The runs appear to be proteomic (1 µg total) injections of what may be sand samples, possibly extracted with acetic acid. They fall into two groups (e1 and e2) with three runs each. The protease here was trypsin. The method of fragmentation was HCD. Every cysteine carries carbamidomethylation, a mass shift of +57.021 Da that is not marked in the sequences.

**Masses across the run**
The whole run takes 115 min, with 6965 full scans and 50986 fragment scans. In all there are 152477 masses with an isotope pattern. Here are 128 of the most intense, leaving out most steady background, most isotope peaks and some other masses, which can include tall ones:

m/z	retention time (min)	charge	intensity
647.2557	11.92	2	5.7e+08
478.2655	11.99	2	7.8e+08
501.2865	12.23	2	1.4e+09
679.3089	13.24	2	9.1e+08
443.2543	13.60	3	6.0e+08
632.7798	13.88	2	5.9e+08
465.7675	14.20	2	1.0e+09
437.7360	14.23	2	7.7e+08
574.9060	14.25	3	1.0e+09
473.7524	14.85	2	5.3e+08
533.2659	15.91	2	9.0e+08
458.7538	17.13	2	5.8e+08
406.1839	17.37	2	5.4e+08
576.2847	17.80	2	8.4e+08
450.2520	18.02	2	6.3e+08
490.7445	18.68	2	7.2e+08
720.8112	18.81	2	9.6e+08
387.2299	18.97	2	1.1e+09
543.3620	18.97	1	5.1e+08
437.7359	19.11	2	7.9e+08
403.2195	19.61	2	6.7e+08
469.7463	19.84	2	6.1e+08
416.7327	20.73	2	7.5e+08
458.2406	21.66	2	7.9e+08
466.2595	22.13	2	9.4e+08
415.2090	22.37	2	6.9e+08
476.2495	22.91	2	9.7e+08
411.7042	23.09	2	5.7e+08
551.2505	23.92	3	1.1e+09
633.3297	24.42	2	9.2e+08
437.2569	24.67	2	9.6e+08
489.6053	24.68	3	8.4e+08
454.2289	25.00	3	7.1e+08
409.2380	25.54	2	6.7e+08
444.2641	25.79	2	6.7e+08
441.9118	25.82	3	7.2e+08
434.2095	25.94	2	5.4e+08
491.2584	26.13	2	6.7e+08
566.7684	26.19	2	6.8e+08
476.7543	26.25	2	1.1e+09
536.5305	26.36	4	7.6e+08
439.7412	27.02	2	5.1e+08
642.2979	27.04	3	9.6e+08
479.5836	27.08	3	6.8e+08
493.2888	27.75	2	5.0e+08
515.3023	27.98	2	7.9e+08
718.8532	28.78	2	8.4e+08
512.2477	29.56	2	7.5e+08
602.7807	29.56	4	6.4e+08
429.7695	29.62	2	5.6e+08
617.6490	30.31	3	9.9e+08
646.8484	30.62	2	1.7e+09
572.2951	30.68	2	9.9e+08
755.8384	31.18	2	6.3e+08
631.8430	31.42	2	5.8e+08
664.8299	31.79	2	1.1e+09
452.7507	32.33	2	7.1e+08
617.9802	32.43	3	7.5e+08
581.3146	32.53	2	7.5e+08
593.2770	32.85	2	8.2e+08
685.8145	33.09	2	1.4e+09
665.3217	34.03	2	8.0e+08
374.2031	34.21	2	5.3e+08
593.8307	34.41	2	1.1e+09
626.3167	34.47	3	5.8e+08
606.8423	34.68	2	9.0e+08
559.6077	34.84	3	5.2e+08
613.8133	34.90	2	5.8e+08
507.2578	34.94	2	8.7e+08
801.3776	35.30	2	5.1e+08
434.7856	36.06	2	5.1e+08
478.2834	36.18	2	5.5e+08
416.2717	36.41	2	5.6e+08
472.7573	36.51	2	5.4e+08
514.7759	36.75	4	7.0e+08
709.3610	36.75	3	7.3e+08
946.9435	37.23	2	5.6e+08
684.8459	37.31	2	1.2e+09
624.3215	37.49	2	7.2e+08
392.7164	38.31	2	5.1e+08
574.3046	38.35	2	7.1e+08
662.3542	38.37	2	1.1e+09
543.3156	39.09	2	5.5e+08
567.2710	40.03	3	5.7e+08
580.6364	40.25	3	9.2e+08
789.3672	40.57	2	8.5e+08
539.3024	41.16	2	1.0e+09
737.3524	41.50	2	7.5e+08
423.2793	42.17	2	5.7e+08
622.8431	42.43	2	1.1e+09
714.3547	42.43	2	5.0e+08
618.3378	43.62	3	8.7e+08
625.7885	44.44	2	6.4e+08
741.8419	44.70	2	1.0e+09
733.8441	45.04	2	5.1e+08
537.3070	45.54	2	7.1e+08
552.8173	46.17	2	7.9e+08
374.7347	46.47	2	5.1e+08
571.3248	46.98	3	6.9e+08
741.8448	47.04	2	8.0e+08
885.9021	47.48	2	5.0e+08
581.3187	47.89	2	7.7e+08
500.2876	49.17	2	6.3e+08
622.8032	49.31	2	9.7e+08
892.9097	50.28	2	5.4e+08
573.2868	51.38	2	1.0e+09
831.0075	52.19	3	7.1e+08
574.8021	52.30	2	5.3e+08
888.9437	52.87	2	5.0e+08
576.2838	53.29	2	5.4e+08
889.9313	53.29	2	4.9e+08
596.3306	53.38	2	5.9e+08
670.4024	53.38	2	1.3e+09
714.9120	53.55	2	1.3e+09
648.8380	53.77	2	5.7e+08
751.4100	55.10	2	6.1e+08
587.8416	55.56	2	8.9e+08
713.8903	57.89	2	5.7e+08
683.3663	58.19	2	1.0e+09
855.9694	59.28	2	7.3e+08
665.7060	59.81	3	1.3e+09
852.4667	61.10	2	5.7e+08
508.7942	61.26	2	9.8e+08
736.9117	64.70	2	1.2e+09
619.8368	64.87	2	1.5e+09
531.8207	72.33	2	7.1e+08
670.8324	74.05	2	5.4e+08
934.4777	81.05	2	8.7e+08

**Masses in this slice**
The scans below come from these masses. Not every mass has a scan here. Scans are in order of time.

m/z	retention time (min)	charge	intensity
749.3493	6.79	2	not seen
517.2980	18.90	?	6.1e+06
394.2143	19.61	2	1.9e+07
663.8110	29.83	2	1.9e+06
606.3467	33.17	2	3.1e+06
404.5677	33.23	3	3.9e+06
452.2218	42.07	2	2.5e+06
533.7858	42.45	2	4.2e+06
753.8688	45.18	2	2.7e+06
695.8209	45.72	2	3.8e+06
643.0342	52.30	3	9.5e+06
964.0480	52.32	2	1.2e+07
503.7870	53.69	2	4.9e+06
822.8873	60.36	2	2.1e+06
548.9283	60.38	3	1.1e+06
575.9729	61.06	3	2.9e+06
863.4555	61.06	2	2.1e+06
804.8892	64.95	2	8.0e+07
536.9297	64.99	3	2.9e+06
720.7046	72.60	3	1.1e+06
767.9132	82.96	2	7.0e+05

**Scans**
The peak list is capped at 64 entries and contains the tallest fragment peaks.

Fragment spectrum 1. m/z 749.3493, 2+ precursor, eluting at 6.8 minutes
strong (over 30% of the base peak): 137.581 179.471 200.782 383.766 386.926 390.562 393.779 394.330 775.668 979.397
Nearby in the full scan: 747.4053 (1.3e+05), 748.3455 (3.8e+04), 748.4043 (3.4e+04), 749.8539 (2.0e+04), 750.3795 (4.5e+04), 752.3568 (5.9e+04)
Proposed peptides: unidentified

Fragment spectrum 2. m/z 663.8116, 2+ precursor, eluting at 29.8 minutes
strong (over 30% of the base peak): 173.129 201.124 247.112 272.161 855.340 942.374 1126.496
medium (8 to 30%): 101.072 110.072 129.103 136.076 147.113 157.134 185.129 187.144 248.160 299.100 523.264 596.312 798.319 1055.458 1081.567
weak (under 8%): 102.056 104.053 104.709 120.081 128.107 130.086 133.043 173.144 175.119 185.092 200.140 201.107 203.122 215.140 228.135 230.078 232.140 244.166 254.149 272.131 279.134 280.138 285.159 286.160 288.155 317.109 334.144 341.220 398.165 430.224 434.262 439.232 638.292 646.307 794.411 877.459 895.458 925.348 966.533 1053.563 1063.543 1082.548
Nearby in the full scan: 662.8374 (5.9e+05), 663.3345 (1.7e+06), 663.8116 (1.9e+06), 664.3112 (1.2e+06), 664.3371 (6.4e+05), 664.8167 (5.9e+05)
Proposed peptides:
1. TVAISGCDSGFGR (confidence 99%)
Peak labels: 175.119 -> y1 | 232.140 -> y2 | 523.264 -> y5 | 638.292 -> y6 | 798.319 -> y7 | 855.340 -> y8 | 942.374 -> y9 | 1055.458 -> y10 | 1126.496 -> y11 | 201.124 -> b2 | 272.161 -> b3 | 925.348 -> y9-NH3 | 254.149 -> b3-H2O | 173.129 -> a2 | 244.166 -> a3 | 157.134 -> int AI-CO | 185.129 -> int AI | 120.081 -> imm. F | 133.043 -> imm. C(cam)

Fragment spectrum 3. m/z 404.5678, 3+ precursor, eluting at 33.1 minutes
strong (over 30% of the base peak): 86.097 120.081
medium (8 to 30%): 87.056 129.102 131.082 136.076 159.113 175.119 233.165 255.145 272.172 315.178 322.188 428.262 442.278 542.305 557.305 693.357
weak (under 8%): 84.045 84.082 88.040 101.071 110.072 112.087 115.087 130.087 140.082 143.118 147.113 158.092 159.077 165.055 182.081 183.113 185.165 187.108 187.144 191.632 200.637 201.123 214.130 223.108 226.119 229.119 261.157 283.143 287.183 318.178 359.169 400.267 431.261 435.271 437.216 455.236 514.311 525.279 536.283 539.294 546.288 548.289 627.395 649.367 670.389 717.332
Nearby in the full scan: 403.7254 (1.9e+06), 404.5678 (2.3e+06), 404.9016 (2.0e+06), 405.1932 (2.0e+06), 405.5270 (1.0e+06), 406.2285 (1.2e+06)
Proposed peptides:
1. RGTINLDGLPR (confidence 99%)
Peak labels: 175.119 -> y1 | 272.172 -> y2 | 442.278 -> y4 | 557.305 -> y5 | 670.389 -> y6 | 214.130 -> b2 | 315.178 -> b3 | 158.092 -> b3^2+ | 428.262 -> b4 | 542.305 -> b5 | 255.145 -> y2-NH3 | 539.294 -> y5-H2O | 525.279 -> b5-NH3 | 287.183 -> a3 | 400.267 -> a4 | 514.311 -> a5 | 131.082 -> int GT-CO | 159.077 -> int GT | 201.123 -> int LD-CO | 229.119 -> int LD | 86.097 -> imm. L/I | 87.056 -> imm. N | 88.040 -> imm. D | 112.087 -> imm. R-NH3
Looks chimeric with: IFDLGNK (2+), giving 147.113 -> y1 | 261.157 -> y2 | 318.178 -> y3 | 431.261 -> y4 | 546.288 -> y5 | 693.357 -> y6

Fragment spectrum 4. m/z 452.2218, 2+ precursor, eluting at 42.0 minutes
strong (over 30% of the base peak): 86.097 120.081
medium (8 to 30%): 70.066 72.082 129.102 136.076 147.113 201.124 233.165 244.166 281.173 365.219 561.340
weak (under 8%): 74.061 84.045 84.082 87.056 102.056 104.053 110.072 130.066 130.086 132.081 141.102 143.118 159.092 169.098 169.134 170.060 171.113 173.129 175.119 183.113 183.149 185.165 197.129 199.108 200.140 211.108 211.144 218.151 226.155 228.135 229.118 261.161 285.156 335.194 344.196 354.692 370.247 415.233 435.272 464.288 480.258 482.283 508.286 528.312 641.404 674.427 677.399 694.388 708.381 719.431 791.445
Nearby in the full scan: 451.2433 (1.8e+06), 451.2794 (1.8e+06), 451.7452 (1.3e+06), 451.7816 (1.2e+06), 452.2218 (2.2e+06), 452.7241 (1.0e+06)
Proposed peptides: no confident match

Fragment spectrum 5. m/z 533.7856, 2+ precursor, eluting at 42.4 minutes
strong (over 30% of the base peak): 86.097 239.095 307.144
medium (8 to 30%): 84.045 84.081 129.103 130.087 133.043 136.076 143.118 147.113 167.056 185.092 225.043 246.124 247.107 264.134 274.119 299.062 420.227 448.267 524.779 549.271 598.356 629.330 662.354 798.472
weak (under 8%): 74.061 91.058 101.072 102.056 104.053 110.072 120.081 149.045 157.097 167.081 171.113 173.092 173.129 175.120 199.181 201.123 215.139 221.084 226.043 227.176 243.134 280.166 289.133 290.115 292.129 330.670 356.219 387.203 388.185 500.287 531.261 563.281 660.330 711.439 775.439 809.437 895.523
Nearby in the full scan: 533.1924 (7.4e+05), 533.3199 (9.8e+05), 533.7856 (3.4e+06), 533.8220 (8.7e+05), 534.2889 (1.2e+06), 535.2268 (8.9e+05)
Proposed peptides:
1. QYLLEICK (confidence 99%)
Peak labels: 147.113 -> y1 | 307.144 -> y2 | 420.227 -> y3 | 549.271 -> y4 | 662.354 -> y5 | 775.439 -> y6 | 292.129 -> b2 | 129.103 -> y1-H2O | 130.087 -> y1-NH3 | 289.133 -> y2-H2O | 290.115 -> y2-NH3 | 531.261 -> y4-H2O | 274.119 -> b2-H2O | 387.203 -> b3-H2O | 388.185 -> b3-NH3 | 500.287 -> b4-H2O | 629.330 -> b5-H2O | 101.072 -> a1 | 264.134 -> a2 | 524.779 -> precursor-H2O^2+ | 199.181 -> int LL-CO | 215.139 -> int LE-CO | 227.176 -> int LL | 243.134 -> int LE | 356.219 -> int LLE | 84.045 -> imm. E-H2O | 84.081 -> imm. K-NH3 | 86.097 -> imm. L/I | 102.056 -> imm. E | 133.043 -> imm. C(cam) | 136.076 -> imm. Y
Looks chimeric with: GIPSLPSGPIK (2+), giving 171.113 -> b2 | 598.356 -> y6 | 711.439 -> y7 | 798.472 -> y8 | 895.523 -> y9

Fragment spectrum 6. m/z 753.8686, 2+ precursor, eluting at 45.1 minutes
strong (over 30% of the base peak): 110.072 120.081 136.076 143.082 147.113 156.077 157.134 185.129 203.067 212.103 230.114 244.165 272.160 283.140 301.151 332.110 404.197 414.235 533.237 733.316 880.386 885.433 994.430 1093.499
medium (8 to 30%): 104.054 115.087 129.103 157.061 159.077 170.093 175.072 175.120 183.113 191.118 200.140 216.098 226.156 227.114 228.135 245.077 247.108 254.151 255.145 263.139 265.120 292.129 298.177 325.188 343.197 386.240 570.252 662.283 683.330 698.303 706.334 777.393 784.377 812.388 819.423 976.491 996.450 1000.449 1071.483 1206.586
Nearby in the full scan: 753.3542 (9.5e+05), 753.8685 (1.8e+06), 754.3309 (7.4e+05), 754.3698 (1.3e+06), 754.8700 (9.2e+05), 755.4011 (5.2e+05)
Proposed peptides:
1. AASALVNFAEECPK (confidence 99%)
Peak labels: 147.113 -> y1 | 244.165 -> y2 | 404.197 -> y3 | 533.237 -> y4 | 662.283 -> y5 | 733.316 -> y6 | 880.386 -> y7 | 994.430 -> y8 | 1093.499 -> y9 | 1206.586 -> y10 | 143.082 -> b2 | 230.114 -> b3 | 301.151 -> b4 | 414.235 -> b5 | 129.103 -> y1-H2O | 226.156 -> y2-H2O | 212.103 -> b3-H2O | 283.140 -> b4-H2O | 115.087 -> a2 | 386.240 -> a5 | 157.134 -> int AL-CO | 159.077 -> int AS | 185.129 -> int AL | 254.151 -> int SAL-H2O | 272.160 -> int SAL | 343.197 -> int ASAL | 120.081 -> imm. F

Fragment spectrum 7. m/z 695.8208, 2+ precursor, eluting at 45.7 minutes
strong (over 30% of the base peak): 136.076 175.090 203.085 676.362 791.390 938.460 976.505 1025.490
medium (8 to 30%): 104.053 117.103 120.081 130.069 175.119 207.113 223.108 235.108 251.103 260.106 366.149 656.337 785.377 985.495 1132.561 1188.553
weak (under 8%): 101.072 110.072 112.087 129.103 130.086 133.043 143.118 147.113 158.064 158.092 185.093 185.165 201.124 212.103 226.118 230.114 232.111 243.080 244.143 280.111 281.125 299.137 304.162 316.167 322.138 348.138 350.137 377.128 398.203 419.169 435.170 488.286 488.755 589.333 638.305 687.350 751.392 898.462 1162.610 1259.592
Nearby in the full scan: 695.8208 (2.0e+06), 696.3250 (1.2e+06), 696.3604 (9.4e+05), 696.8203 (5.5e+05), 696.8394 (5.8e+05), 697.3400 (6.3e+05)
Proposed peptides:
1. MAYSFDSTALER (confidence 99%)
Peak labels: 175.119 -> y1 | 304.162 -> y2 | 488.286 -> y4 | 589.333 -> y5 | 676.362 -> y6 | 791.390 -> y7 | 938.460 -> y8 | 1025.490 -> y9 | 1188.553 -> y10 | 1259.592 -> y11 | 203.085 -> b2 | 366.149 -> b3 | 158.092 -> y1-NH3 | 348.138 -> b3-H2O | 435.170 -> b4-H2O | 175.090 -> a2 | 207.113 -> int AY-CO | 223.108 -> int YS-CO | 235.108 -> int AY | 251.103 -> int YS | 322.138 -> int AYS | 350.137 -> int SFD | 104.053 -> imm. M | 112.087 -> imm. R-NH3 | 120.081 -> imm. F | 136.076 -> imm. Y

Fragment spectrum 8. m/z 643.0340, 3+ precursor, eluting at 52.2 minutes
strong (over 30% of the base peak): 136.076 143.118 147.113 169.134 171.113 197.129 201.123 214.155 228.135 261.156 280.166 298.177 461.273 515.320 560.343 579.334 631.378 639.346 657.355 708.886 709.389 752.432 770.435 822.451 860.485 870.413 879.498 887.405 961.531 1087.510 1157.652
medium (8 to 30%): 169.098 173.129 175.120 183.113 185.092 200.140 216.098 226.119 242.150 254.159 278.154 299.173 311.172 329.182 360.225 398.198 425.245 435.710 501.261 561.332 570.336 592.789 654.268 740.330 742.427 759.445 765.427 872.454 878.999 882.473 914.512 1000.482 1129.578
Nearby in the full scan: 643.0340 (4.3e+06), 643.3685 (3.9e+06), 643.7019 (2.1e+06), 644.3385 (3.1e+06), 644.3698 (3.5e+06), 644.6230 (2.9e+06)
Proposed peptides:
1. QISLSAGLPVTTQAVTVNK (confidence 99%)
Peak labels: 147.113 -> y1 | 261.156 -> y2 | 360.225 -> y3 | 461.273 -> y4 | 560.343 -> y5 | 631.378 -> y6 | 759.445 -> y7 | 860.485 -> y8 | 961.531 -> y9 | 1157.652 -> y11 | 579.334 -> y11^2+ | 242.150 -> b2 | 329.182 -> b3 | 657.355 -> b7 | 770.435 -> b8 | 311.172 -> b3-H2O | 425.245 -> b4-NH3 | 639.346 -> b7-H2O | 752.432 -> b8-H2O | 214.155 -> a2 | 216.098 -> int SAG | 280.166 -> int PVT-H2O | 298.177 -> int PVT | 299.173 -> int QAV

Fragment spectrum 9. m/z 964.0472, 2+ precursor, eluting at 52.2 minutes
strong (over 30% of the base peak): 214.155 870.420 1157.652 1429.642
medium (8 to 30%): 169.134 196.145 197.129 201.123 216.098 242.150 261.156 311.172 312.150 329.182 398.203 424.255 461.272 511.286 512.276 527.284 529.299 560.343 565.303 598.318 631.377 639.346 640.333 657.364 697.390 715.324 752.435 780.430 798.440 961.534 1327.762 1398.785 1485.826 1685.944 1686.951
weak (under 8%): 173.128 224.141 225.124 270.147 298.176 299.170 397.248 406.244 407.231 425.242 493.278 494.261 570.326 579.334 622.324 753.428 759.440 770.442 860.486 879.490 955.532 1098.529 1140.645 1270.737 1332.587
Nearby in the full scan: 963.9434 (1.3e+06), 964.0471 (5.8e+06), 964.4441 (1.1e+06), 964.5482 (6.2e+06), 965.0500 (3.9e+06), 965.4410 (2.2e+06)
The same neutral mass as scan 8, in a different charge state and at about the same time. Shared peaks include that scan's y4, y5, y6, y7, y8, y9, y11 and y11^2+.
Proposed peptides:
1. QISLSAGLPVTTQAVTVNK (confidence 99%)
Peak labels: 261.156 -> y2 | 461.272 -> y4 | 560.343 -> y5 | 631.377 -> y6 | 759.440 -> y7 | 860.486 -> y8 | 961.534 -> y9 | 1157.652 -> y11 | 579.334 -> y11^2+ | 1270.737 -> y12 | 1327.762 -> y13 | 1398.785 -> y14 | 1485.826 -> y15 | 1685.944 -> y17 | 242.150 -> b2 | 329.182 -> b3 | 529.299 -> b5 | 657.364 -> b7 | 770.442 -> b8 | 570.326 -> y11-H2O^2+ | 224.141 -> b2-H2O | 225.124 -> b2-NH3 | 311.172 -> b3-H2O | 424.255 -> b4-H2O | 425.242 -> b4-NH3 | 511.286 -> b5-H2O | 512.276 -> b5-NH3 | 639.346 -> b7-H2O | 640.333 -> b7-NH3 | 752.435 -> b8-H2O | 214.155 -> a2 | 955.532 -> precursor-NH3^2+ | 169.134 -> int PV-CO | 173.128 -> int IS-CO | 197.129 -> int PV | 201.123 -> int IS | 216.098 -> int SAG | 298.176 -> int PVT | 299.170 -> int QAV | 527.284 -> int PVTTQ | 598.318 -> int PVTTQA | 1686.951 -> y17 13C

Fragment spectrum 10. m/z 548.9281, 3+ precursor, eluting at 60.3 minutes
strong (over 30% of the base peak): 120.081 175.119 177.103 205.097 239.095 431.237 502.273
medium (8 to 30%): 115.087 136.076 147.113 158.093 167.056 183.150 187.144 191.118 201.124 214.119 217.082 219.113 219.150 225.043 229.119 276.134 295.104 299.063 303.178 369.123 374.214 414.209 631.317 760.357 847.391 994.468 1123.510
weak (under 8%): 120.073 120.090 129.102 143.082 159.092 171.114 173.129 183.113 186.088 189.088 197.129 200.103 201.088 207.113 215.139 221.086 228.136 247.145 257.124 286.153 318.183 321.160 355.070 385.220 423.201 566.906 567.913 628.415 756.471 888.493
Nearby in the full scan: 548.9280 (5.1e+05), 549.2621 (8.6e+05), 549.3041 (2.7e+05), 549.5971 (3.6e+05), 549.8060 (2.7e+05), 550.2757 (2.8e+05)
Proposed peptides:
1. GFAFVEFSEEAGAQR (confidence 99%)
Peak labels: 175.119 -> y1 | 303.178 -> y2 | 374.214 -> y3 | 431.237 -> y4 | 502.273 -> y5 | 631.317 -> y6 | 760.357 -> y7 | 847.391 -> y8 | 994.468 -> y9 | 1123.510 -> y10 | 205.097 -> b2 | 276.134 -> b3 | 423.201 -> b4 | 158.093 -> y1-NH3 | 286.153 -> y2-NH3 | 414.209 -> y4-NH3 | 177.103 -> a2 | 189.088 -> int SE-CO | 191.118 -> int FA-CO | 200.103 -> int AQ | 201.088 -> int EA | 201.124 -> int VE-CO | 217.082 -> int SE | 219.113 -> int FA | 219.150 -> int FV-CO | 229.119 -> int VE | 247.145 -> int FV | 257.124 -> int GAQ | 318.183 -> int AFV | 120.081 -> imm. F

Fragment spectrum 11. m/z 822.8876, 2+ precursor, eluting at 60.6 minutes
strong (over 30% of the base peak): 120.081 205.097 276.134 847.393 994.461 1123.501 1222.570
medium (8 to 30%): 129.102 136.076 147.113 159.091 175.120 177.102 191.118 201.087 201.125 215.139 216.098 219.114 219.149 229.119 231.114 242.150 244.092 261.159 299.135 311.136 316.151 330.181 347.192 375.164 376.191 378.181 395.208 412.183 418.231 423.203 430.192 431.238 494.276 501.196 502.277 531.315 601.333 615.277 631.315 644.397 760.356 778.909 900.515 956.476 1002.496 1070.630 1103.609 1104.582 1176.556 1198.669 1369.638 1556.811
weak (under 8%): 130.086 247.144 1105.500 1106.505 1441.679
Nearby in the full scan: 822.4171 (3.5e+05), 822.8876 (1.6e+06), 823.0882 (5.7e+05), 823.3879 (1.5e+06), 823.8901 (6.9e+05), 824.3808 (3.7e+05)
Same neutral mass as scan 10, at another charge and at about the same time. Recurring here: that scan's y1, y4, y5, y6, y7, y8, y9 and y10.
Proposed peptides:
1. GFAFVEFSEEAGAQR (confidence 99%)
Peak labels: 175.120 -> y1 | 431.238 -> y4 | 502.277 -> y5 | 631.315 -> y6 | 760.356 -> y7 | 847.393 -> y8 | 994.461 -> y9 | 1123.501 -> y10 | 1222.570 -> y11 | 1369.638 -> y12 | 205.097 -> b2 | 276.134 -> b3 | 423.203 -> b4 | 1105.500 -> y10-H2O | 177.102 -> a2 | 395.208 -> a4 | 191.118 -> int FA-CO | 201.087 -> int EA | 201.125 -> int VE-CO | 219.114 -> int FA | 219.149 -> int FV-CO | 229.119 -> int VE | 247.144 -> int FV | 120.081 -> imm. F | 1106.505 -> y10-H2O 13C

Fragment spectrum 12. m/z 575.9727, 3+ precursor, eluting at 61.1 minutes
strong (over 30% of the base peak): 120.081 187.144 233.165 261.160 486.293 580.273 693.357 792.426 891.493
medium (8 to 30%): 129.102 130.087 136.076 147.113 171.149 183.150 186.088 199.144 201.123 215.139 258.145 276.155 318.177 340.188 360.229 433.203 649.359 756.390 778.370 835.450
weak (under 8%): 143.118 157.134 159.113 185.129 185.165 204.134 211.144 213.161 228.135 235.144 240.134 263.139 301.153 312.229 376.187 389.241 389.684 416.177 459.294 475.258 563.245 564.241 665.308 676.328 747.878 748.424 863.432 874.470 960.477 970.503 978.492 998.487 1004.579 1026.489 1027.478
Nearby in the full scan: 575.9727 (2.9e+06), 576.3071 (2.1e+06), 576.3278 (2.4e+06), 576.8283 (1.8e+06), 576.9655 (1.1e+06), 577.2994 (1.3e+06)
Proposed peptides:
1. TLANAGLDLSVYPLEK + a sodium ion in place of a proton (+21.982 Da) (site open) (confidence 90%)
Peak labels: 147.113 -> y1 | 276.155 -> y2 | 389.241 -> y3 | 486.293 -> y4 | 649.359 -> y5 | 748.424 -> y6 | 835.450 -> y7 | 756.390 -> y14^2+ | 215.139 -> b2 | 778.370 -> b8 | 978.492 -> b10 | 129.102 -> y1-H2O | 130.087 -> y1-NH3 | 258.145 -> y2-H2O | 747.878 -> y14-NH3^2+ | 960.477 -> b10-H2O | 187.144 -> a2 | 340.188 -> int PLE | 136.076 -> imm. Y

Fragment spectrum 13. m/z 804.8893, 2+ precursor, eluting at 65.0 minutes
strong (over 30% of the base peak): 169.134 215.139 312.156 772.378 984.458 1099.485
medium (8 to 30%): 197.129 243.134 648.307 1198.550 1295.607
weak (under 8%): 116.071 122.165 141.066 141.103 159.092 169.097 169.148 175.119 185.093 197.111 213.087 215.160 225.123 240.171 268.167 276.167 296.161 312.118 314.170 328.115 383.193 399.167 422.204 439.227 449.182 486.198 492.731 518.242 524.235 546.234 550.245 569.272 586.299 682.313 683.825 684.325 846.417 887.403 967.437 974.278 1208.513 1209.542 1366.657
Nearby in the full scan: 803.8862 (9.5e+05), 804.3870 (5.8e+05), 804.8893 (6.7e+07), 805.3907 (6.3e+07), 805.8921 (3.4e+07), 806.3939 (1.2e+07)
Proposed peptides:
1. ELAPVDPDWFYTR (confidence 99%)
Peak labels: 175.119 -> y1 | 276.167 -> y2 | 439.227 -> y3 | 586.299 -> y4 | 772.378 -> y5 | 887.403 -> y6 | 984.458 -> y7 | 492.731 -> y7^2+ | 1099.485 -> y8 | 550.245 -> y8^2+ | 1198.550 -> y9 | 1295.607 -> y10 | 648.307 -> y10^2+ | 1366.657 -> y11 | 683.825 -> y11^2+ | 243.134 -> b2 | 314.170 -> b3 | 422.204 -> y3-NH3 | 569.272 -> y4-NH3 | 967.437 -> y7-NH3 | 225.123 -> b2-H2O | 296.161 -> b3-H2O | 215.139 -> a2 | 141.103 -> int AP-CO | 169.097 -> int AP | 169.134 -> int PV-CO | 185.093 -> int DP-CO | 197.129 -> int PV | 213.087 -> int DP | 268.167 -> int APV | 312.156 -> int PVD | 328.115 -> int DPD | 383.193 -> int APVD | 399.167 -> int PDW | 449.182 -> int DWF | 524.235 -> int PVDPD | 546.234 -> int PDWF | 159.092 -> imm. W

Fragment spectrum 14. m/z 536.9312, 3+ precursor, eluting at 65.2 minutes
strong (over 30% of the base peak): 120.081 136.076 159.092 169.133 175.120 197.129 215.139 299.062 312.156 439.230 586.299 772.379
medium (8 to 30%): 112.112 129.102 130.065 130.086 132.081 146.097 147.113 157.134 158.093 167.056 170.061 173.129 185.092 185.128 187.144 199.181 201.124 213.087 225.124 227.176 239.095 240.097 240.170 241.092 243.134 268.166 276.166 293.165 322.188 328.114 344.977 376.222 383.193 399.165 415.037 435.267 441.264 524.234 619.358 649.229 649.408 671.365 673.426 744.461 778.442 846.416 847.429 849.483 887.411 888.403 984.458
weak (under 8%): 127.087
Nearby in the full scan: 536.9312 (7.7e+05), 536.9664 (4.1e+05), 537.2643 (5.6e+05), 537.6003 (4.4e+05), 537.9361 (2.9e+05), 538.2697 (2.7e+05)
The same neutral mass as scan 13, in a different charge state and at about the same time. Shared peaks include scan 13's b2, y1, y2, y3, y4, y5, y6 and y7.
Proposed peptides:
1. ELAPVDPDWFYTR (confidence 99%)
Peak labels: 175.120 -> y1 | 276.166 -> y2 | 439.230 -> y3 | 586.299 -> y4 | 772.379 -> y5 | 887.411 -> y6 | 984.458 -> y7 | 243.134 -> b2 | 158.093 -> y1-NH3 | 225.124 -> b2-H2O | 215.139 -> a2 | 268.166 -> int APV | 312.156 -> int PVD | 328.114 -> int DPD | 383.193 -> int APVD | 399.165 -> int PDW | 524.234 -> int PVDPD | 120.081 -> imm. F | 136.076 -> imm. Y | 159.092 -> imm. W

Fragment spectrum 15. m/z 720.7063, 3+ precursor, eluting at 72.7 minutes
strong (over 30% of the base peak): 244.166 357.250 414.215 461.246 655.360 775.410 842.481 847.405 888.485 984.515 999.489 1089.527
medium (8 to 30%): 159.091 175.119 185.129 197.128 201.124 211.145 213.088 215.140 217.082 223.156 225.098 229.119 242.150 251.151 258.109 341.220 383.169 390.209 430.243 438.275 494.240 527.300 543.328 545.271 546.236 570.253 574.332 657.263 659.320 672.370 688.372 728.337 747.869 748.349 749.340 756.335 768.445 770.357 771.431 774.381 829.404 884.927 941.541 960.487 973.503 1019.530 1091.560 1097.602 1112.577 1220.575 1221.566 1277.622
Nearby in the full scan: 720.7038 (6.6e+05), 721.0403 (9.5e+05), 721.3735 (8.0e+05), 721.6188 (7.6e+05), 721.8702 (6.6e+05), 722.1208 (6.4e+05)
Proposed peptides:
1. IAVETEQIGAEMLSNLASQR (confidence 90%)
Peak labels: 175.119 -> y1 | 390.209 -> y3 | 461.246 -> y4 | 574.332 -> y5 | 688.372 -> y6 | 775.410 -> y7 | 888.485 -> y8 | 1019.530 -> y9 | 185.129 -> b2

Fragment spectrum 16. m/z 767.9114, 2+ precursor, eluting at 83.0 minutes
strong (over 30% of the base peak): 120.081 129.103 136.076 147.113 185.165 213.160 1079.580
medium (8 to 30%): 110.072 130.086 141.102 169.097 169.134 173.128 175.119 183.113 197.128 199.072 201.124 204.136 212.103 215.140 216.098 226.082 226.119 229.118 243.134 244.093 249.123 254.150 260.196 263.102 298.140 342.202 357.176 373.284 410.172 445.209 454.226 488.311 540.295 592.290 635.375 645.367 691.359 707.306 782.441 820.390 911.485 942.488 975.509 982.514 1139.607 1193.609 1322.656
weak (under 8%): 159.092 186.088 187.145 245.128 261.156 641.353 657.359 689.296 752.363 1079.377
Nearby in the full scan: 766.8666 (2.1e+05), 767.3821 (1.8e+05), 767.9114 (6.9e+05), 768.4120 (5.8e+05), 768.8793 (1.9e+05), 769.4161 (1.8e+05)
Proposed peptides:
1. VLENPAEFFDLLK (confidence 99%)
Peak labels: 147.113 -> y1 | 260.196 -> y2 | 373.284 -> y3 | 488.311 -> y4 | 635.375 -> y5 | 782.441 -> y6 | 911.485 -> y7 | 982.514 -> y8 | 1079.580 -> y9 | 540.295 -> y9^2+ | 1193.609 -> y10 | 1322.656 -> y11 | 213.160 -> b2 | 342.202 -> b3 | 129.103 -> y1-H2O | 130.086 -> y1-NH3 | 185.165 -> a2 | 141.102 -> int PA-CO | 169.097 -> int PA | 201.124 -> int DL-CO | 212.103 -> int NP | 215.140 -> int LE-CO | 216.098 -> int EN-CO | 226.082 -> int EN-H2O | 229.118 -> int DL | 243.134 -> int LE | 244.093 -> int EN | 263.102 -> int FD | 298.140 -> int PAE | 357.176 -> int LEN | 410.172 -> int FFD | 445.209 -> int PAEF | 454.226 -> int LENP | 707.306 -> int PAEFFD | 120.081 -> imm. F

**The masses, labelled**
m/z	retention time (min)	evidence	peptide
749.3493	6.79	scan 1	unknown
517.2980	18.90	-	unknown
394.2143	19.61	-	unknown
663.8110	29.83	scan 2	TVAISGCDSGFGR
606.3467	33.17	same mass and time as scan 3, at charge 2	RGTINLDGLPR
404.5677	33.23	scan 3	RGTINLDGLPR
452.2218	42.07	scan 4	unknown
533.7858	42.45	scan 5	QYLLEICK
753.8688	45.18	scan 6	AASALVNFAEECPK
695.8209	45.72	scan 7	MAYSFDSTALER
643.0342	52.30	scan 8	QISLSAGLPVTTQAVTVNK
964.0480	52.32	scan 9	QISLSAGLPVTTQAVTVNK
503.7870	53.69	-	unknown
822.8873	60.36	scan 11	GFAFVEFSEEAGAQR
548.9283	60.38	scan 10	GFAFVEFSEEAGAQR
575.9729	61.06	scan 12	TLANAGLDLSVYPLEK plus a sodium ion in place of a proton (+21.982 Da), site not determined
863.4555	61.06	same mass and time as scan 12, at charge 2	TLANAGLDLSVYPLEK plus a sodium ion in place of a proton (+21.982 Da), site not determined
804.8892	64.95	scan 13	ELAPVDPDWFYTR
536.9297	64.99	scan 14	ELAPVDPDWFYTR
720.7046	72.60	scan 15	IAVETEQIGAEMLSNLASQR
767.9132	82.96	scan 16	VLENPAEFFDLLK